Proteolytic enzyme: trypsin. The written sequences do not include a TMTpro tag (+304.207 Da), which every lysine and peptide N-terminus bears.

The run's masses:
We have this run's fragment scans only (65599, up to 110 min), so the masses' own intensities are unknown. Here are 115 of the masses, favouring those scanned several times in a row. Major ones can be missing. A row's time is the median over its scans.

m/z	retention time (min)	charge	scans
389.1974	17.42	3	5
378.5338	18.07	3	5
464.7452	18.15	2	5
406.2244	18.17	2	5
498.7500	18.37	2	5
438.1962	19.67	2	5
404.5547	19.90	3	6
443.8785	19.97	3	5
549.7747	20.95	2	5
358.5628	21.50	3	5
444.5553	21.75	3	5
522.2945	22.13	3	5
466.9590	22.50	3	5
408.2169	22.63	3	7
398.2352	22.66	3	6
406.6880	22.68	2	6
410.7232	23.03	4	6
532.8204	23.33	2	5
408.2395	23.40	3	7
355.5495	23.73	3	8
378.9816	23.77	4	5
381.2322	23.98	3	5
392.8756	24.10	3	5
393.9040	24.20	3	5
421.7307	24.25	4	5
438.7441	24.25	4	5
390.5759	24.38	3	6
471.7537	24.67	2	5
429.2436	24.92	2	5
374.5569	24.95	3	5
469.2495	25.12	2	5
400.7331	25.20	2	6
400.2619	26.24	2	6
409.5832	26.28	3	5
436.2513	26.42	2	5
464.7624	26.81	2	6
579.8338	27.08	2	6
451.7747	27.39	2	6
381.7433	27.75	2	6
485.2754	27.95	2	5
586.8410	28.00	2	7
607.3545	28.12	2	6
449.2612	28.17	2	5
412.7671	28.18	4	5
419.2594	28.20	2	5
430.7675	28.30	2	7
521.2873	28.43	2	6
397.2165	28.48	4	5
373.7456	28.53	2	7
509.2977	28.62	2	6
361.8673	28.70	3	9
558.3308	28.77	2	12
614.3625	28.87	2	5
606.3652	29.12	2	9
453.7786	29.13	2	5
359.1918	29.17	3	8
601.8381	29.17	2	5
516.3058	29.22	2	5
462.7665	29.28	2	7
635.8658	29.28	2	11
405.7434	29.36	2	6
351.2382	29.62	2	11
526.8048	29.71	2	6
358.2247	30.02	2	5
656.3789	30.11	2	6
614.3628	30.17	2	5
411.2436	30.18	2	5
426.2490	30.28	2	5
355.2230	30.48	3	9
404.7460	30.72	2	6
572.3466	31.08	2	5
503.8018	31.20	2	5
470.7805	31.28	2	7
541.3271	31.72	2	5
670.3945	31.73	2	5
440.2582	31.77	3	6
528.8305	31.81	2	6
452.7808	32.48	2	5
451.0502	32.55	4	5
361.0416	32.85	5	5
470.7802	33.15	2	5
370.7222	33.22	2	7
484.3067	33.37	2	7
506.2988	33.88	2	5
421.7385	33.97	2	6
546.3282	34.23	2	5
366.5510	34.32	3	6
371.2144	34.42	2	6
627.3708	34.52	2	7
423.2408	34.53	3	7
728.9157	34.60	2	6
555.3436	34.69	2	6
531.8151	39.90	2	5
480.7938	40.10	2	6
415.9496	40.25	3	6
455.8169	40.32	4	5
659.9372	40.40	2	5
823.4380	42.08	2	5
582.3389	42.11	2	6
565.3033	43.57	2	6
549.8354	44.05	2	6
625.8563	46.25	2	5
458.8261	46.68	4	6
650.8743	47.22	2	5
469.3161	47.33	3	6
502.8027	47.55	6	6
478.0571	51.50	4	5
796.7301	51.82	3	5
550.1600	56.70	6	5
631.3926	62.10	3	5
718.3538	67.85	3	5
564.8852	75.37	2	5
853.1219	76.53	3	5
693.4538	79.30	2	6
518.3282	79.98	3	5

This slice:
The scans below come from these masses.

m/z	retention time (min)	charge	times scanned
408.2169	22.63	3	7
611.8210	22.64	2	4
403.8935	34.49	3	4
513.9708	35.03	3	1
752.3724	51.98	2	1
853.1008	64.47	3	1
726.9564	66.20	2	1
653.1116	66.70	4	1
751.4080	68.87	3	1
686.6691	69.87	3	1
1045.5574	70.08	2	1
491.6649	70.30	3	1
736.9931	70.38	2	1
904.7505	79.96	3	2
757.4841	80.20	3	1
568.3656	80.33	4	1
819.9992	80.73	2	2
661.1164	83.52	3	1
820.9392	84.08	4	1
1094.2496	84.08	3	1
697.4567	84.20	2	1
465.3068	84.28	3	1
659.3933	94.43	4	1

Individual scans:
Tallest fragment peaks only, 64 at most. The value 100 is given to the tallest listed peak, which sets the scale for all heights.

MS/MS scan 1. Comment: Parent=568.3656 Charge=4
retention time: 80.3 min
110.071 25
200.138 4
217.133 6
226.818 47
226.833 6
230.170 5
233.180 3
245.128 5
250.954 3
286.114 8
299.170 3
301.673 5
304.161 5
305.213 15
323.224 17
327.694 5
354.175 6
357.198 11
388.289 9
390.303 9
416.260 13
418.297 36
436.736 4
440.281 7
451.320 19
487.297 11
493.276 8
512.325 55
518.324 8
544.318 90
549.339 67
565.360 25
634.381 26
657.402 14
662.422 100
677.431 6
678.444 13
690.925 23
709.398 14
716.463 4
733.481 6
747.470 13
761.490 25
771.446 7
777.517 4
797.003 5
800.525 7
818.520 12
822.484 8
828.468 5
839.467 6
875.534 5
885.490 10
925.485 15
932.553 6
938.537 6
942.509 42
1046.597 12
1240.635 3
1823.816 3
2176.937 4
ID: QTGKPFLLVINK
Assignment confidence: 99%
Fragment assignments: {"305.213": "tag ion", "451.320": "y1", "512.325": "b4²⁺", "565.360": "y2", "634.381": "b6²⁺", "678.444": "y3", "690.925": "b7²⁺", "747.470": "b8²⁺", "777.517": "y4", "797.003": "b9²⁺"}
Another precursor seems to contribute: IMLVGGGNIGAGLAR, 3+, precursor 568.34. Ions: y4 416.260, y5 487.297, y6 544.318, b2 549.339, y7 657.402, b3 662.422, b4 761.490, y8 771.446, y9 828.468, b6 875.534, y10 885.490, b7 932.553, y11 942.509, b8 1046.597

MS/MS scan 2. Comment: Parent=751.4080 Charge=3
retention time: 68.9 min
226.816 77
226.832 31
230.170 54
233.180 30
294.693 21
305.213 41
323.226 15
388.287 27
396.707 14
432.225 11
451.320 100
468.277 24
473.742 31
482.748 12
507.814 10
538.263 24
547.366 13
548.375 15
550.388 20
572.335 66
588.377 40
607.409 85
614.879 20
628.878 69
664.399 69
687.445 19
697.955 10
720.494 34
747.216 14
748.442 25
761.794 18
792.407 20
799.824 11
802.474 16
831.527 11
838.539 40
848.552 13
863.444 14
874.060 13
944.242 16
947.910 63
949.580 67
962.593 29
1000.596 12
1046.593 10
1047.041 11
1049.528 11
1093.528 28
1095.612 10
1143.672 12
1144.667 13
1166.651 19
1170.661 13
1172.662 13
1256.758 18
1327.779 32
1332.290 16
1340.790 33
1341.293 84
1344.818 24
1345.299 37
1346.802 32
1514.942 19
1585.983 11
ID: TEEQATEIMLDVHK
Assignment confidence: 90%
Fragment assignments: {"294.693": "y2²⁺", "305.213": "tag ion", "451.320": "y1", "588.377": "y2", "687.445": "y3", "792.407": "b4", "802.474": "y4", "863.444": "b5", "1046.593": "y6", "1093.528": "b7"}

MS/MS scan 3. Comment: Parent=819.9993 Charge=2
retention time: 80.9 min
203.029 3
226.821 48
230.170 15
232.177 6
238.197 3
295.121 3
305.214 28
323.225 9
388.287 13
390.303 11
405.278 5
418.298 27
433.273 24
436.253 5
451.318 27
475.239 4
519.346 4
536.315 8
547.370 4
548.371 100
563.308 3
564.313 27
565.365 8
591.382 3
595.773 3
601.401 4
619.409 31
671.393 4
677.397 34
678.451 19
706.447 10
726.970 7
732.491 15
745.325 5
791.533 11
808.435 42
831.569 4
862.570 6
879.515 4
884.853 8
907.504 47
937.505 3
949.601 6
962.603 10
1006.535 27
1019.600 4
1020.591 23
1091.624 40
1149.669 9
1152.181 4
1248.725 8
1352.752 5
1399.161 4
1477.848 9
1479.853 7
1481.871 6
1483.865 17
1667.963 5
ID: QMIMVLAPK
Assignment confidence: 99%
Fragment assignments: {"305.214": "tag ion", "405.278": "a1", "433.273": "b1", "451.318": "y1", "475.239": "internal MIMV", "536.315": "a2", "548.371": "y2", "564.313": "b2", "601.401": "y3-H2O", "619.409": "y3", "677.397": "b3", "732.491": "y4", "808.435": "b4", "831.569": "y5", "879.515": "a5", "907.504": "b5", "962.603": "y6", "1020.591": "b6", "1091.624": "b7"}

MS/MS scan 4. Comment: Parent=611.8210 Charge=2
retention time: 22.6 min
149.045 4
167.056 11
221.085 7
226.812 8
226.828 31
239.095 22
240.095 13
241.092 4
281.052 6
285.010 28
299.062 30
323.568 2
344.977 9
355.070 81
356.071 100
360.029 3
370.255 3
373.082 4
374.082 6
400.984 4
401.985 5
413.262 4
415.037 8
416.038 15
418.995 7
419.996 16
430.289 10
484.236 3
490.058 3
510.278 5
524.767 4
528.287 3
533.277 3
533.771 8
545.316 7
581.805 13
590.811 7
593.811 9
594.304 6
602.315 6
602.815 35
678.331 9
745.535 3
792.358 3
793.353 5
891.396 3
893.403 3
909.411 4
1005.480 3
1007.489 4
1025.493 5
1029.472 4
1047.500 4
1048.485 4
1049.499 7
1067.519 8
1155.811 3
ID: EEDDRVR
Assignment confidence: 85%
Fragment assignments: {"413.262": "y3-NH3", "430.289": "y3", "524.767": "b6²⁺", "528.287": "y4-NH3", "545.316": "y4", "602.815": "precursor-H2O²⁺", "678.331": "b3", "793.353": "b4"}

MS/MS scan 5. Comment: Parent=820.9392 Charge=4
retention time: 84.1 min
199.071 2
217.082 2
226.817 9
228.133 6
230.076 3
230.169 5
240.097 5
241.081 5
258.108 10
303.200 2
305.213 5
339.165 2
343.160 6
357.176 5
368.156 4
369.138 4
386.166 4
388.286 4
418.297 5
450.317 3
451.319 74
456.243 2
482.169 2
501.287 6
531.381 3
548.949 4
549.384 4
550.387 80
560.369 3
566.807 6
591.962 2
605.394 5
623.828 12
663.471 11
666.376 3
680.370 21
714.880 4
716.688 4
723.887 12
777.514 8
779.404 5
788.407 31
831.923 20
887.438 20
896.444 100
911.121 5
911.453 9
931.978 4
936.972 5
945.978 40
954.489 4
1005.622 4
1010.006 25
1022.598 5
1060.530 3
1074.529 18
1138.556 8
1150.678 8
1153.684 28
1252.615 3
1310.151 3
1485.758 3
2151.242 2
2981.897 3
ID: TNREPVMNLSESEVQEQLDNLVK
Assignment confidence: 99%
Fragment assignments: {"199.071": "internal SE-H2O", "217.082": "internal SE", "228.133": "internal NL", "230.076": "internal DN", "240.097": "internal QE-H2O", "258.108": "internal QE", "305.213": "tag ion", "339.165": "internal EVQ-H2O", "343.160": "internal LDN", "357.176": "internal EVQ", "368.156": "internal QEQ-H2O", "386.166": "internal QEQ", "451.319": "y1", "456.243": "internal LDNL", "501.287": "b6²⁺", "550.387": "y2", "566.807": "b7²⁺", "623.828": "b8²⁺", "663.471": "y3", "680.370": "b9²⁺", "714.880": "b10-H2O²⁺", "723.887": "b10²⁺", "777.514": "y4", "779.404": "b11-H2O²⁺", "788.407": "b11²⁺", "831.923": "b12²⁺", "887.438": "b13-H2O²⁺", "896.444": "b13²⁺", "936.972": "b14-H2O²⁺", "945.978": "b14²⁺", "1005.622": "y6", "1010.006": "b15²⁺", "1074.529": "b16²⁺", "1138.556": "b17²⁺", "1252.615": "b19²⁺"}

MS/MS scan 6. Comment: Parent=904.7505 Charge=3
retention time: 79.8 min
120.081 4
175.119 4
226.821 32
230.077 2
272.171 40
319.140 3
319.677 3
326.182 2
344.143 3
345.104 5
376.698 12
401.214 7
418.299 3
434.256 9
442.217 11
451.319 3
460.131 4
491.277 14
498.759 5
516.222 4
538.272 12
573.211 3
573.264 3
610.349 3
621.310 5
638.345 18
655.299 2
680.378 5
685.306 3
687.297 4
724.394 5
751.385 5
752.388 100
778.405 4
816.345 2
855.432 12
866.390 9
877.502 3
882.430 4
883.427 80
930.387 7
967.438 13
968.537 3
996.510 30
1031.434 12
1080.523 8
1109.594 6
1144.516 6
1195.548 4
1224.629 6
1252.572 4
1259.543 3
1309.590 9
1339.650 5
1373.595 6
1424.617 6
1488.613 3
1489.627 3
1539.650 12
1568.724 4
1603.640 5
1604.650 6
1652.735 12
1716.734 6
ID: EGFNMILDDGGDLTNMM[Oxidation]HEPR
Assignment confidence: 95%
Fragment assignments: {"120.081": "imm(F)", "175.119": "y1", "230.077": "internal DGG", "272.171": "y2", "319.140": "internal GFN", "344.143": "internal LDD", "345.104": "internal DDGG", "401.214": "y3", "434.256": "b1", "491.277": "b2", "516.222": "y8²⁺", "538.272": "y4", "610.349": "a3", "621.310": "y5-CH4SO", "638.345": "b3", "655.299": "y12-CH4SO²⁺", "685.306": "y5", "687.297": "y12²⁺", "724.394": "a4", "752.388": "b4", "816.345": "y6", "855.432": "a5", "866.390": "y7-CH4SO", "883.427": "b5", "930.387": "y7", "967.438": "y8-CH4SO", "996.510": "b6", "1031.434": "y8", "1080.523": "y9-CH4SO", "1109.594": "b7", "1144.516": "y9", "1195.548": "y10-CH4SO", "1224.629": "b8", "1252.572": "y11-CH4SO", "1259.543": "y10", "1309.590": "y12-CH4SO", "1339.650": "b9", "1373.595": "y12", "1424.617": "y13-CH4SO", "1488.613": "y13", "1489.627": "y13 13C", "1539.650": "y14-CH4SO", "1568.724": "b12", "1603.640": "y14", "1604.650": "y14 13C", "1652.735": "y15-CH4SO", "1716.734": "y15"}

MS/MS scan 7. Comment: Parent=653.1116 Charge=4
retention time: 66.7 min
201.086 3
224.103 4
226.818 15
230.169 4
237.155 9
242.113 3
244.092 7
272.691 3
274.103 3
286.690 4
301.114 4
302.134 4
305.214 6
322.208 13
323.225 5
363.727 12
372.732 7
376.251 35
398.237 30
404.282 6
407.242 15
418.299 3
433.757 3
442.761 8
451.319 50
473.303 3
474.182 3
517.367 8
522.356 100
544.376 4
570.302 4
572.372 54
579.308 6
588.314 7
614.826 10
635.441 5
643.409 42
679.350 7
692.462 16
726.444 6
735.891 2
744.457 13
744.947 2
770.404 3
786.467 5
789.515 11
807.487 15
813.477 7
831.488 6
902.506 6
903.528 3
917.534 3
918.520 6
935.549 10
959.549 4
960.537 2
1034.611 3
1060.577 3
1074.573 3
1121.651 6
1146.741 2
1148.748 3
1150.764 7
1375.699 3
ID: APVATSAGDTAEISVQDGIAK
Assignment confidence: 99%
Fragment assignments: {"201.086": "internal AE", "244.092": "internal QD", "274.103": "internal GDT", "301.114": "internal QDG", "302.134": "internal TAE", "305.214": "tag ion", "376.251": "b1", "451.319": "y1", "473.303": "b2", "522.356": "y2", "544.376": "a3", "572.372": "b3", "635.441": "y3", "643.409": "b4", "692.462": "y4", "726.444": "b5-H2O", "744.457": "b5", "807.487": "y5", "813.477": "b6-H2O", "831.488": "b6", "917.534": "y6-H2O", "918.520": "y6-NH3", "935.549": "y6", "959.549": "b8", "1034.611": "y7", "1074.573": "b9", "1121.651": "y8", "1375.699": "b12"}

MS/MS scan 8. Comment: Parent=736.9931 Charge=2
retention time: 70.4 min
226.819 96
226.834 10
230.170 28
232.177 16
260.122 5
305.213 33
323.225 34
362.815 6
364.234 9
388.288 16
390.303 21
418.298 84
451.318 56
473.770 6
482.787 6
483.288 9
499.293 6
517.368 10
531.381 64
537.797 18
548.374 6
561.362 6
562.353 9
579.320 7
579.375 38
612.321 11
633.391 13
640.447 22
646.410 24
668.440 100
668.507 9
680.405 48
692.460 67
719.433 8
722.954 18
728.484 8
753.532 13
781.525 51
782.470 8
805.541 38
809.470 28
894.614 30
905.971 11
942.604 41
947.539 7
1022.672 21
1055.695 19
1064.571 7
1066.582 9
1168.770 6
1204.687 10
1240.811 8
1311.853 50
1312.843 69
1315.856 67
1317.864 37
ID: LLHIIQK
Assignment confidence: 99%
Fragment assignments: {"305.213": "tag ion", "364.234": "internal LHI", "390.303": "a1", "418.298": "b1", "451.318": "y1", "531.381": "b2", "561.362": "y2-H2O", "562.353": "y2-NH3", "579.375": "y2", "640.447": "a3", "668.440": "b3", "692.460": "y3", "728.484": "precursor-NH3²⁺", "753.532": "a4", "781.525": "b4", "805.541": "y4", "894.614": "b5", "942.604": "y5", "1022.672": "b6", "1055.695": "y6"}

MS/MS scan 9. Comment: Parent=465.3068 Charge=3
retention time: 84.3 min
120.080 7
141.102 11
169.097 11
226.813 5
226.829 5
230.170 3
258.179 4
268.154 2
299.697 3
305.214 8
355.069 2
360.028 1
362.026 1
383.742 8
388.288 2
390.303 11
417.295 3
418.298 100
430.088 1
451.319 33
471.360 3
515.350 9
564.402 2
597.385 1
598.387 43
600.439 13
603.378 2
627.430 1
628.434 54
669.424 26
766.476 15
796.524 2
ID: LPLPAFK
Assignment confidence: 99%
Fragment assignments: {"120.080": "imm(F)", "141.102": "internal PA-CO", "169.097": "internal PA", "299.697": "y2²⁺", "305.214": "tag ion", "383.742": "y4²⁺", "390.303": "a1", "418.298": "b1", "451.319": "y1", "515.350": "b2", "598.387": "y2", "600.439": "a3", "628.434": "b3", "669.424": "y3", "766.476": "y4", "796.524": "b5"}

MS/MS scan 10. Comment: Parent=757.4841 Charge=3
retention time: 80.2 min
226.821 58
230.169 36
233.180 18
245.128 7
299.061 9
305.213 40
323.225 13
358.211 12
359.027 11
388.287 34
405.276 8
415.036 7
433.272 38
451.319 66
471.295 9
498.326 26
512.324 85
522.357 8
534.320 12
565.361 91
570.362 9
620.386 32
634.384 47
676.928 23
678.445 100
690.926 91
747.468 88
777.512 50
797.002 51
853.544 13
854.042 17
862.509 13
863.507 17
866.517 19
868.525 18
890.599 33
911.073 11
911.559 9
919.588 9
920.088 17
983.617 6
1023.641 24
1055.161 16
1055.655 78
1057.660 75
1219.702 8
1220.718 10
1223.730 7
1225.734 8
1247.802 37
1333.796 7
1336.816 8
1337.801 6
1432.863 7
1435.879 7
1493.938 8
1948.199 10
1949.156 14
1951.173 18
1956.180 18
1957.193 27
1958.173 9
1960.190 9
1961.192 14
Same neutral mass as scan 1, in a different charge state and at about the same time. Shared peaks include scan 1's b6²⁺, b7²⁺, b8²⁺, b9²⁺, y1, y2, y3 and y4.
ID: QTGKPFLLVINK
Assignment confidence: 99%
Fragment assignments: {"245.128": "internal PF", "305.213": "tag ion", "358.211": "internal PFL", "405.276": "a1", "433.272": "b1", "451.319": "y1", "471.295": "internal PFLL", "512.324": "b4²⁺", "534.320": "b2", "565.361": "y2", "570.362": "internal PFLLV", "634.384": "b6²⁺", "678.445": "y3", "690.926": "b7²⁺", "747.468": "b8²⁺", "777.512": "y4", "797.002": "b9²⁺", "853.544": "b10²⁺", "854.042": "b10²⁺ 13C", "890.599": "y5", "911.073": "y11-NH3²⁺", "919.588": "y11²⁺", "920.088": "y11²⁺ 13C", "1023.641": "b4", "1247.802": "y8", "1493.938": "b8"}

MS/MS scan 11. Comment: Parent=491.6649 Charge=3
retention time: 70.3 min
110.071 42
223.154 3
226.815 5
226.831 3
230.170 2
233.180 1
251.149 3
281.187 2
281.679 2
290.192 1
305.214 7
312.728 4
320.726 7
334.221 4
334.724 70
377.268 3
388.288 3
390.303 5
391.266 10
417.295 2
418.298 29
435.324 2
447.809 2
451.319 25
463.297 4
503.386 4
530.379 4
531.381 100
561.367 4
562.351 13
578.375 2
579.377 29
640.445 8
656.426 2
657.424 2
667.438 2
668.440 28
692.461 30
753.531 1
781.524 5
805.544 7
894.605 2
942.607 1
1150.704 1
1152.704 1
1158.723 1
Same neutral mass as scan 8, at another charge and at about the same time. Shared peaks include scan 8's b3, b4, b5, y1, y2, y3, y4 and y5.
ID: LLHIIQK
Assignment confidence: 99%
Fragment assignments: {"110.071": "imm(H)", "223.154": "internal LH-CO", "251.149": "internal LH", "281.679": "y2-NH3²⁺", "290.192": "y2²⁺", "305.214": "tag ion", "334.724": "b3²⁺", "390.303": "a1", "391.266": "b4²⁺", "418.298": "b1", "447.809": "b5²⁺", "451.319": "y1", "463.297": "y5-NH3²⁺", "503.386": "a2", "531.381": "b2", "561.367": "y2-H2O", "562.351": "y2-NH3", "579.377": "y2", "640.445": "a3", "668.440": "b3", "692.461": "y3", "753.531": "a4", "781.524": "b4", "805.544": "y4", "894.605": "b5", "942.607": "y5"}

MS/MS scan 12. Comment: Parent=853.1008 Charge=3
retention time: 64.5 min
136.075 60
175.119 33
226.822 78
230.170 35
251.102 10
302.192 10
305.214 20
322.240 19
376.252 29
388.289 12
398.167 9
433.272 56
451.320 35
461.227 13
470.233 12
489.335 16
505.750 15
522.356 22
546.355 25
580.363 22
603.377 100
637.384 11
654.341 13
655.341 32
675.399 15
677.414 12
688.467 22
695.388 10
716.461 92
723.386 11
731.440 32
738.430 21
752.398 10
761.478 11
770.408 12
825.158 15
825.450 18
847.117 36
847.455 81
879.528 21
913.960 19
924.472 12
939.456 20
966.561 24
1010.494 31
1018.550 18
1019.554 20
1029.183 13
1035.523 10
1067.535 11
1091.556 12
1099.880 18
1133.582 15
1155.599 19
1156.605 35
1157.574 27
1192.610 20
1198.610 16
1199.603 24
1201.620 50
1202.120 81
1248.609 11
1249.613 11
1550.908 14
ID: SETTTDAFYLGNNTTDAK
Assignment confidence: 90%
Fragment assignments: {"136.075": "imm(Y)", "305.214": "tag ion", "451.320": "y1", "522.356": "y2", "637.384": "y3", "695.388": "a4", "723.386": "b4", "738.430": "y4", "939.456": "b6", "1010.494": "b7", "1157.574": "b8"}

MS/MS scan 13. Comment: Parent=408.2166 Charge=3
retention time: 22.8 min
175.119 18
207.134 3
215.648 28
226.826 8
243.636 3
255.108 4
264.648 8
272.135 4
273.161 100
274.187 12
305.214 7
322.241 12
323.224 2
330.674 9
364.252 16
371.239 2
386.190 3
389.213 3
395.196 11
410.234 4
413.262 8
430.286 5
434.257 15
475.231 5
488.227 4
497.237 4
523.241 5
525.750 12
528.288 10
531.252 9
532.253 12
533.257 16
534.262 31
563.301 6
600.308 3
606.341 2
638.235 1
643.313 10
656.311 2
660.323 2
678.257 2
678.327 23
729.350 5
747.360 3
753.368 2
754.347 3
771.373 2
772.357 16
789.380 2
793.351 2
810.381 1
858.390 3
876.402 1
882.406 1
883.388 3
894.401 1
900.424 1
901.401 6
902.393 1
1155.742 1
Same neutral mass as scan 4, in a different charge state and at about the same time. The peaks in common include that scan's b3, b4 and y3.
ID: EEDDRVR
Assignment confidence: 99%
Fragment assignments: {"175.119": "y1", "207.134": "y3-NH3²⁺", "215.648": "y3²⁺", "264.648": "y4-NH3²⁺", "272.135": "internal DR", "273.161": "y4²⁺", "274.187": "y2", "305.214": "tag ion", "330.674": "y5²⁺", "386.190": "y6-H2O²⁺", "395.196": "y6²⁺", "413.262": "y3-NH3", "430.286": "y3", "434.257": "b1", "475.231": "b5²⁺", "528.288": "y4-NH3", "563.301": "b2", "643.313": "y5-NH3", "678.327": "b3", "771.373": "y6-H2O", "772.357": "y6-NH3", "789.380": "y6", "793.351": "b4"}

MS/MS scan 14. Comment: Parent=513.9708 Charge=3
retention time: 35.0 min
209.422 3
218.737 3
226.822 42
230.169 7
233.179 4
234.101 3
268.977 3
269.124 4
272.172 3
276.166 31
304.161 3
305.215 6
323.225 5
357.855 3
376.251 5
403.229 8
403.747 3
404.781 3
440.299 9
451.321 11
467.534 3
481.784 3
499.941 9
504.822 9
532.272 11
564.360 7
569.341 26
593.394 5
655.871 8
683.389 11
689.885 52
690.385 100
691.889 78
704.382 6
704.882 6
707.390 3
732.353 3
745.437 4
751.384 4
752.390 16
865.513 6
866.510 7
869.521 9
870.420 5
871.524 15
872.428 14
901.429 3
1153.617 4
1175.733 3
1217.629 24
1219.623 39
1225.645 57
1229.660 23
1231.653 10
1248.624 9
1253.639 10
ID: AKAEEVER
Assignment confidence: 90%
Fragment assignments: {"304.161": "y2", "305.215": "tag ion", "376.251": "b1", "403.229": "y3", "404.781": "b2²⁺", "440.299": "b3²⁺", "504.822": "b4²⁺", "532.272": "y4", "569.341": "b5²⁺", "683.389": "b7²⁺", "732.353": "y6"}

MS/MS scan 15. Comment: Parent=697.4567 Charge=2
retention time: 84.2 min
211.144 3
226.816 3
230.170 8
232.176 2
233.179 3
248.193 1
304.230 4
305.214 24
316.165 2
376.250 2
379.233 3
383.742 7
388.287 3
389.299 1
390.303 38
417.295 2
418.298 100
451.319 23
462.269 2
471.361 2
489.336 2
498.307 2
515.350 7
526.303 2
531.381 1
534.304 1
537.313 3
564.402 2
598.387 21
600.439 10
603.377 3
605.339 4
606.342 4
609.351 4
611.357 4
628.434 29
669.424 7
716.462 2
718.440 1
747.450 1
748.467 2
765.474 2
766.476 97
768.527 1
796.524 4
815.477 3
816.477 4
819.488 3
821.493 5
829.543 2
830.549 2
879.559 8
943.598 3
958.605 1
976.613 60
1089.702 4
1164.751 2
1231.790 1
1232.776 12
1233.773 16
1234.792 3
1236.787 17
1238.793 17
Same neutral mass as scan 9, at another charge and at about the same time. The peaks in common include scan 9's b2, b3, b5, y1, y2, y3, y4 and y4²⁺.
ID: LPLPAFK
Assignment confidence: 99%
Fragment assignments: {"211.144": "internal PL", "305.214": "tag ion", "316.165": "internal PAF", "379.233": "internal PLPA", "383.742": "y4²⁺", "390.303": "a1", "418.298": "b1", "451.319": "y1", "515.350": "b2", "526.303": "internal PLPAF", "598.387": "y2", "600.439": "a3", "628.434": "b3", "669.424": "y3", "748.467": "y4-H2O", "766.476": "y4", "768.527": "a5", "796.524": "b5", "879.559": "y5", "943.598": "b6", "976.613": "y6"}

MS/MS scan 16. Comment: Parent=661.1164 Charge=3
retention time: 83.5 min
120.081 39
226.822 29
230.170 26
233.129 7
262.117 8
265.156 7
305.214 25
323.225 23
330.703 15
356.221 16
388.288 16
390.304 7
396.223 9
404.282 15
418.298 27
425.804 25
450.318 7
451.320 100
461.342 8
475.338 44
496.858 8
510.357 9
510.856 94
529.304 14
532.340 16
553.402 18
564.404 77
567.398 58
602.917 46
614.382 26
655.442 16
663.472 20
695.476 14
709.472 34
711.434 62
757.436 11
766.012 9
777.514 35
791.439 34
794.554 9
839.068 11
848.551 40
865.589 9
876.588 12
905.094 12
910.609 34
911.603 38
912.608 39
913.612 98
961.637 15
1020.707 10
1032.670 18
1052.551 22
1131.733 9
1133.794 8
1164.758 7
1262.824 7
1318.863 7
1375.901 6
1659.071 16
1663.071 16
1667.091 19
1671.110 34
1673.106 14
ID: LKVAIANVLK
Assignment confidence: 99%
Fragment assignments: {"305.214": "tag ion", "390.304": "a1", "418.298": "b1", "425.804": "b2²⁺", "451.320": "y1", "475.338": "b3²⁺", "510.856": "b4²⁺", "564.404": "y2", "567.398": "b5²⁺", "602.917": "b6²⁺", "655.442": "precursor-NH3³⁺", "663.472": "y3", "709.472": "b8²⁺", "766.012": "b9²⁺", "777.514": "y4", "848.551": "y5", "961.637": "y6", "1020.707": "b4", "1032.670": "y7", "1131.733": "y8", "1133.794": "b5", "1318.863": "b7"}

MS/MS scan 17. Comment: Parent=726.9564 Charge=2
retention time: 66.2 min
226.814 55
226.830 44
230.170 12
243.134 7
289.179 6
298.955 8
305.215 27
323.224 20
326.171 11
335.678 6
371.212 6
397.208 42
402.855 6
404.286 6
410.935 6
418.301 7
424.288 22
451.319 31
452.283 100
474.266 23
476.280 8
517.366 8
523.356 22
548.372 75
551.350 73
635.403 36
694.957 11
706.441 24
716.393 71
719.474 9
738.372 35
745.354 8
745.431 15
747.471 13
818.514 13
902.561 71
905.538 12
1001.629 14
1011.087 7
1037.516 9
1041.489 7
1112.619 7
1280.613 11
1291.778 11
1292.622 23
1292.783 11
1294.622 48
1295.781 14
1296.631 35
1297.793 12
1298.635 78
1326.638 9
ID: FVPVASPK
Assignment confidence: 99%
Fragment assignments: {"305.215": "tag ion", "424.288": "a1", "451.319": "y1", "452.283": "b1", "523.356": "a2", "548.372": "y2", "551.350": "b2", "635.403": "y3", "706.441": "y4", "719.474": "a4", "747.471": "b4", "818.514": "b5", "902.561": "y6", "905.538": "b6", "1001.629": "y7"}
Another precursor seems to contribute: GNFDLEGLER, 2+, precursor 727.38. Ions: y4 474.266, b2 476.280, y6 716.393, b4 738.372, b7 1037.516

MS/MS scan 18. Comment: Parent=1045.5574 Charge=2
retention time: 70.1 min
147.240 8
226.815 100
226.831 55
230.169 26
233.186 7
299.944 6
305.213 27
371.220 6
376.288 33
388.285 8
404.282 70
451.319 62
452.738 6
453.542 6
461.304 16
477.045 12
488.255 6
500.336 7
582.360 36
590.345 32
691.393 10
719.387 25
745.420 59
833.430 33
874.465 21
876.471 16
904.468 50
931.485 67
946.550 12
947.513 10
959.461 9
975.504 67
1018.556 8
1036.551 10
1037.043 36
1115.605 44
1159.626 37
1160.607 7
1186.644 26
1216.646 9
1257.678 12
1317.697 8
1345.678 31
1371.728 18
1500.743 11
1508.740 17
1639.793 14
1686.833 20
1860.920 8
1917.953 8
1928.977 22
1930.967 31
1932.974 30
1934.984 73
ID: VGEENAAALGEYMK
Assignment confidence: 99%
Fragment assignments: {"305.213": "tag ion", "376.288": "a1", "404.282": "b1", "451.319": "y1", "461.304": "b2", "582.360": "y2", "590.345": "b3", "691.393": "a4", "719.387": "b4", "745.420": "y3", "833.430": "b5", "874.465": "y4", "876.471": "a6", "904.468": "b6", "931.485": "y5", "947.513": "a7", "975.504": "b7", "1036.551": "precursor-H2O²⁺", "1037.043": "precursor-NH3²⁺", "1115.605": "y7", "1159.626": "b9", "1186.644": "y8", "1216.646": "b10", "1257.678": "y9", "1317.697": "a11", "1345.678": "b11", "1371.728": "y10", "1508.740": "b12", "1639.793": "b13", "1686.833": "y13"}

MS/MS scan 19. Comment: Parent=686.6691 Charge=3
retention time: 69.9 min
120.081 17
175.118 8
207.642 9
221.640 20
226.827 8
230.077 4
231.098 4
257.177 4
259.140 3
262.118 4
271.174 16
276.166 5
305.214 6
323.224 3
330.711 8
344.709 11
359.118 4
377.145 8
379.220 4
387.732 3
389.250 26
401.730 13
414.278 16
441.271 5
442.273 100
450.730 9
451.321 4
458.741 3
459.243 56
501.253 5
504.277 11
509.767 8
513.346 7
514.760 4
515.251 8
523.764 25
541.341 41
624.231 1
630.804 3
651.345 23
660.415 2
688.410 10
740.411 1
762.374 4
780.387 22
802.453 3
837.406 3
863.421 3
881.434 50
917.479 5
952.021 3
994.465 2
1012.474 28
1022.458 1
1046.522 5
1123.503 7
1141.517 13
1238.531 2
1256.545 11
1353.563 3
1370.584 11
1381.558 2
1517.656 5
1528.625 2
ID: HVFNDEMTEFDLTR
Assignment confidence: 99%
Fragment assignments: {"120.081": "imm(F)", "175.118": "y1", "221.640": "b1²⁺", "230.077": "internal ND", "231.098": "internal TE", "259.140": "y2-NH3", "262.118": "internal FN", "271.174": "b2²⁺", "276.166": "y2", "305.214": "tag ion", "344.709": "b3²⁺", "359.118": "internal NDE", "377.145": "internal FND", "389.250": "y3", "401.730": "b4²⁺", "414.278": "a1", "442.273": "b1", "450.730": "b5-NH3²⁺", "459.243": "b5²⁺", "504.277": "y4", "513.346": "a2", "514.760": "b6-H2O²⁺", "515.251": "b6-NH3²⁺", "523.764": "b6²⁺", "541.341": "b2", "630.804": "b8-H2O²⁺", "651.345": "y5", "660.415": "a3", "688.410": "b3", "762.374": "y6-H2O", "780.387": "y6", "802.453": "b4", "863.421": "y7-H2O", "881.434": "y7", "917.479": "b5", "994.465": "y8-H2O", "1012.474": "y8", "1046.522": "b6", "1123.503": "y9-H2O", "1141.517": "y9", "1238.531": "y10-H2O", "1256.545": "y10", "1353.563": "y11-NH3", "1370.584": "y11", "1517.656": "y12"}

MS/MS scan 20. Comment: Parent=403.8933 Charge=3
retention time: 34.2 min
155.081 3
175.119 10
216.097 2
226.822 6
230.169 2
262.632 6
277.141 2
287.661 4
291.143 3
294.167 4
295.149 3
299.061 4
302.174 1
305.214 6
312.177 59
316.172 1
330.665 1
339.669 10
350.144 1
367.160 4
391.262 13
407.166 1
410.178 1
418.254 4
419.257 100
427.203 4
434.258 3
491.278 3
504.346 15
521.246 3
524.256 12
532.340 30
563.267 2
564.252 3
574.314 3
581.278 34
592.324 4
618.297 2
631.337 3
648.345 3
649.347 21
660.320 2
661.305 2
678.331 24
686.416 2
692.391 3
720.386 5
ID: NLPGPDHR
Assignment confidence: 99%
Fragment assignments: {"155.081": "internal PG", "175.119": "y1", "262.632": "y4²⁺", "291.143": "y5²⁺", "294.167": "y2-H2O", "295.149": "y2-NH3", "305.214": "tag ion", "312.177": "y2", "330.665": "y6-H2O²⁺", "339.669": "y6²⁺", "350.144": "internal PDH", "367.160": "internal PGPD", "391.262": "a1", "407.166": "internal GPDH", "410.178": "y3-NH3", "419.257": "b1", "427.203": "y3", "504.346": "a2", "524.256": "y4", "532.340": "b2", "563.267": "y5-H2O", "564.252": "y5-NH3", "581.278": "y5", "660.320": "y6-H2O", "661.305": "y6-NH3", "678.331": "y6", "686.416": "b4"}

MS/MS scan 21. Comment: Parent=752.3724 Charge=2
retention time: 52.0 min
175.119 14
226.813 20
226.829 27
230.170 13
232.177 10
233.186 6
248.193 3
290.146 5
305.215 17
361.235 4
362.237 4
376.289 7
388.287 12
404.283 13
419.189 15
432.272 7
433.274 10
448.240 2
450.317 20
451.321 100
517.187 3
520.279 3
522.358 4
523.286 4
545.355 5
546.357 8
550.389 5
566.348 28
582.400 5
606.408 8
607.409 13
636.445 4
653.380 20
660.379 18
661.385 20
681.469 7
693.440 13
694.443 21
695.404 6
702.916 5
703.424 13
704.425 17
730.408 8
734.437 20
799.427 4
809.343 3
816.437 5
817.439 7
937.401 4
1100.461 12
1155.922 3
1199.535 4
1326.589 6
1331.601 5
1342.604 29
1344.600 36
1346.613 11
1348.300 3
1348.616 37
ID: VYQFQDEDR
Assignment confidence: 90%
Fragment assignments: {"175.119": "y1", "290.146": "y2", "305.215": "tag ion", "376.289": "a1", "404.283": "b1", "419.189": "y3", "517.187": "y4-NH3", "695.404": "b3", "809.343": "y6", "937.401": "y7", "1100.461": "y8"}

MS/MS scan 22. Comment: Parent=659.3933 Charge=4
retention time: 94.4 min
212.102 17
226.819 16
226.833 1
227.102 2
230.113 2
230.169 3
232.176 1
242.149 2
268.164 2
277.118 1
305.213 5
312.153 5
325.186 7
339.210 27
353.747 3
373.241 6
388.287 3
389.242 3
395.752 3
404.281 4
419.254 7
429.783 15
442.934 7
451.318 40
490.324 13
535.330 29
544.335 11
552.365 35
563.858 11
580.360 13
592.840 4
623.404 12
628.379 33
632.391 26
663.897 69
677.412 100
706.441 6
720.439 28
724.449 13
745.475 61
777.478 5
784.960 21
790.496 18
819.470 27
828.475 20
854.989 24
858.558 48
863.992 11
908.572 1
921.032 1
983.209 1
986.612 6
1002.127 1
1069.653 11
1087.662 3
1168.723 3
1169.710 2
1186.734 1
ID: EKIFEALESALATATK
Assignment confidence: 99%
Fragment assignments: {"277.118": "internal FE", "305.213": "tag ion", "389.242": "y5-H2O²⁺", "451.318": "y1", "490.324": "b3²⁺", "552.365": "y2", "563.858": "b4²⁺", "623.404": "y3", "628.379": "b5²⁺", "663.897": "b6²⁺", "706.441": "y4-H2O", "720.439": "b7²⁺", "724.449": "y4", "777.478": "y5-H2O", "784.960": "b8²⁺", "819.470": "b9-H2O²⁺", "828.475": "b9²⁺", "854.989": "b10-H2O²⁺", "863.992": "b10²⁺", "908.572": "y6"}
Another precursor seems to contribute: VLDLLQTVIPEK, 3+, precursor 659.41. Ions: y2 580.360, b3 632.391, y3 677.412, b4 745.475, y4 790.496, b5 858.558, b6 986.612, b7 1087.662, b8 1186.734

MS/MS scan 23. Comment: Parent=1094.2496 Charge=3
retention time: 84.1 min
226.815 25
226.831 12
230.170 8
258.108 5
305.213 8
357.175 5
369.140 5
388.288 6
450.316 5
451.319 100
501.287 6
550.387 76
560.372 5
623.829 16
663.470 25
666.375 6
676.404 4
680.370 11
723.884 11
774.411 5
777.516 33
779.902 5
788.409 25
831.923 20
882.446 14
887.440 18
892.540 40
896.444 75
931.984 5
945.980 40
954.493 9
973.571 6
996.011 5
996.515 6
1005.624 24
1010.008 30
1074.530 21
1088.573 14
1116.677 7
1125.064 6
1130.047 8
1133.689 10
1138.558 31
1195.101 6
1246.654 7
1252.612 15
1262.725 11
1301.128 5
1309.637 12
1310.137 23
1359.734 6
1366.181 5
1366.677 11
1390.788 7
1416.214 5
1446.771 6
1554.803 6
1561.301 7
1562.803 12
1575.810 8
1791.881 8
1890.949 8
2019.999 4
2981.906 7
The same neutral mass as scan 5, in a different charge state and at about the same time. Shared peaks include scan 5's b16²⁺, b17²⁺, b19²⁺, y1, y2, y3, y4 and y6.
ID: TNREPVMNLSESEVQEQLDNLVK
Assignment confidence: 99%
Fragment assignments: {"258.108": "internal QE", "305.213": "tag ion", "357.175": "internal EVQ", "451.319": "y1", "501.287": "b6²⁺", "550.387": "y2", "623.829": "b8²⁺", "663.470": "y3", "676.404": "b3", "680.370": "b9²⁺", "723.884": "b10²⁺", "777.516": "y4", "779.902": "b11-NH3²⁺", "788.409": "b11²⁺", "831.923": "b12²⁺", "887.440": "b13-H2O²⁺", "892.540": "y5", "896.444": "b13²⁺", "945.980": "b14²⁺", "1005.624": "y6", "1010.008": "b15²⁺", "1074.530": "b16²⁺", "1088.573": "precursor-NH3³⁺", "1130.047": "b17-NH3²⁺", "1133.689": "y7", "1138.558": "b17²⁺", "1195.101": "b18²⁺", "1246.654": "b8", "1252.612": "b19²⁺", "1262.725": "y8", "1301.128": "b20-NH3²⁺", "1309.637": "b20²⁺", "1310.137": "b20²⁺ 13C", "1359.734": "b9", "1366.181": "b21²⁺", "1366.677": "b21²⁺ 13C", "1390.788": "y9", "1446.771": "b10", "1575.810": "b11", "1791.881": "b13", "1890.949": "b14"}

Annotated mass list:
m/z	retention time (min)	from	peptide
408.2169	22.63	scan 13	EEDDRVR
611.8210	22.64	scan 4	EEDDRVR
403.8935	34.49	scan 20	NLPGPDHR
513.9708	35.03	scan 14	AKAEEVER
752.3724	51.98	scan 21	VYQFQDEDR
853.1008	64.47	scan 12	SETTTDAFYLGNNTTDAK
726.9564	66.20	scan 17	FVPVASPK
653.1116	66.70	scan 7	APVATSAGDTAEISVQDGIAK
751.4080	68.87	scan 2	TEEQATEIMLDVHK
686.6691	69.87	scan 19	HVFNDEMTEFDLTR
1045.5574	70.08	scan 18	VGEENAAALGEYMK
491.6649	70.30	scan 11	LLHIIQK
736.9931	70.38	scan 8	LLHIIQK
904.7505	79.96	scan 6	EGFNMILDDGGDLTNMM[Oxidation]HEPR
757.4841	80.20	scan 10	QTGKPFLLVINK
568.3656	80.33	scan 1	QTGKPFLLVINK
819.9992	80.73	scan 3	QMIMVLAPK
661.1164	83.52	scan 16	LKVAIANVLK
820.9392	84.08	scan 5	TNREPVMNLSESEVQEQLDNLVK
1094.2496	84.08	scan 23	TNREPVMNLSESEVQEQLDNLVK
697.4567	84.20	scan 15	LPLPAFK
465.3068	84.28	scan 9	LPLPAFK
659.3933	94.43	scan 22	EKIFEALESALATATK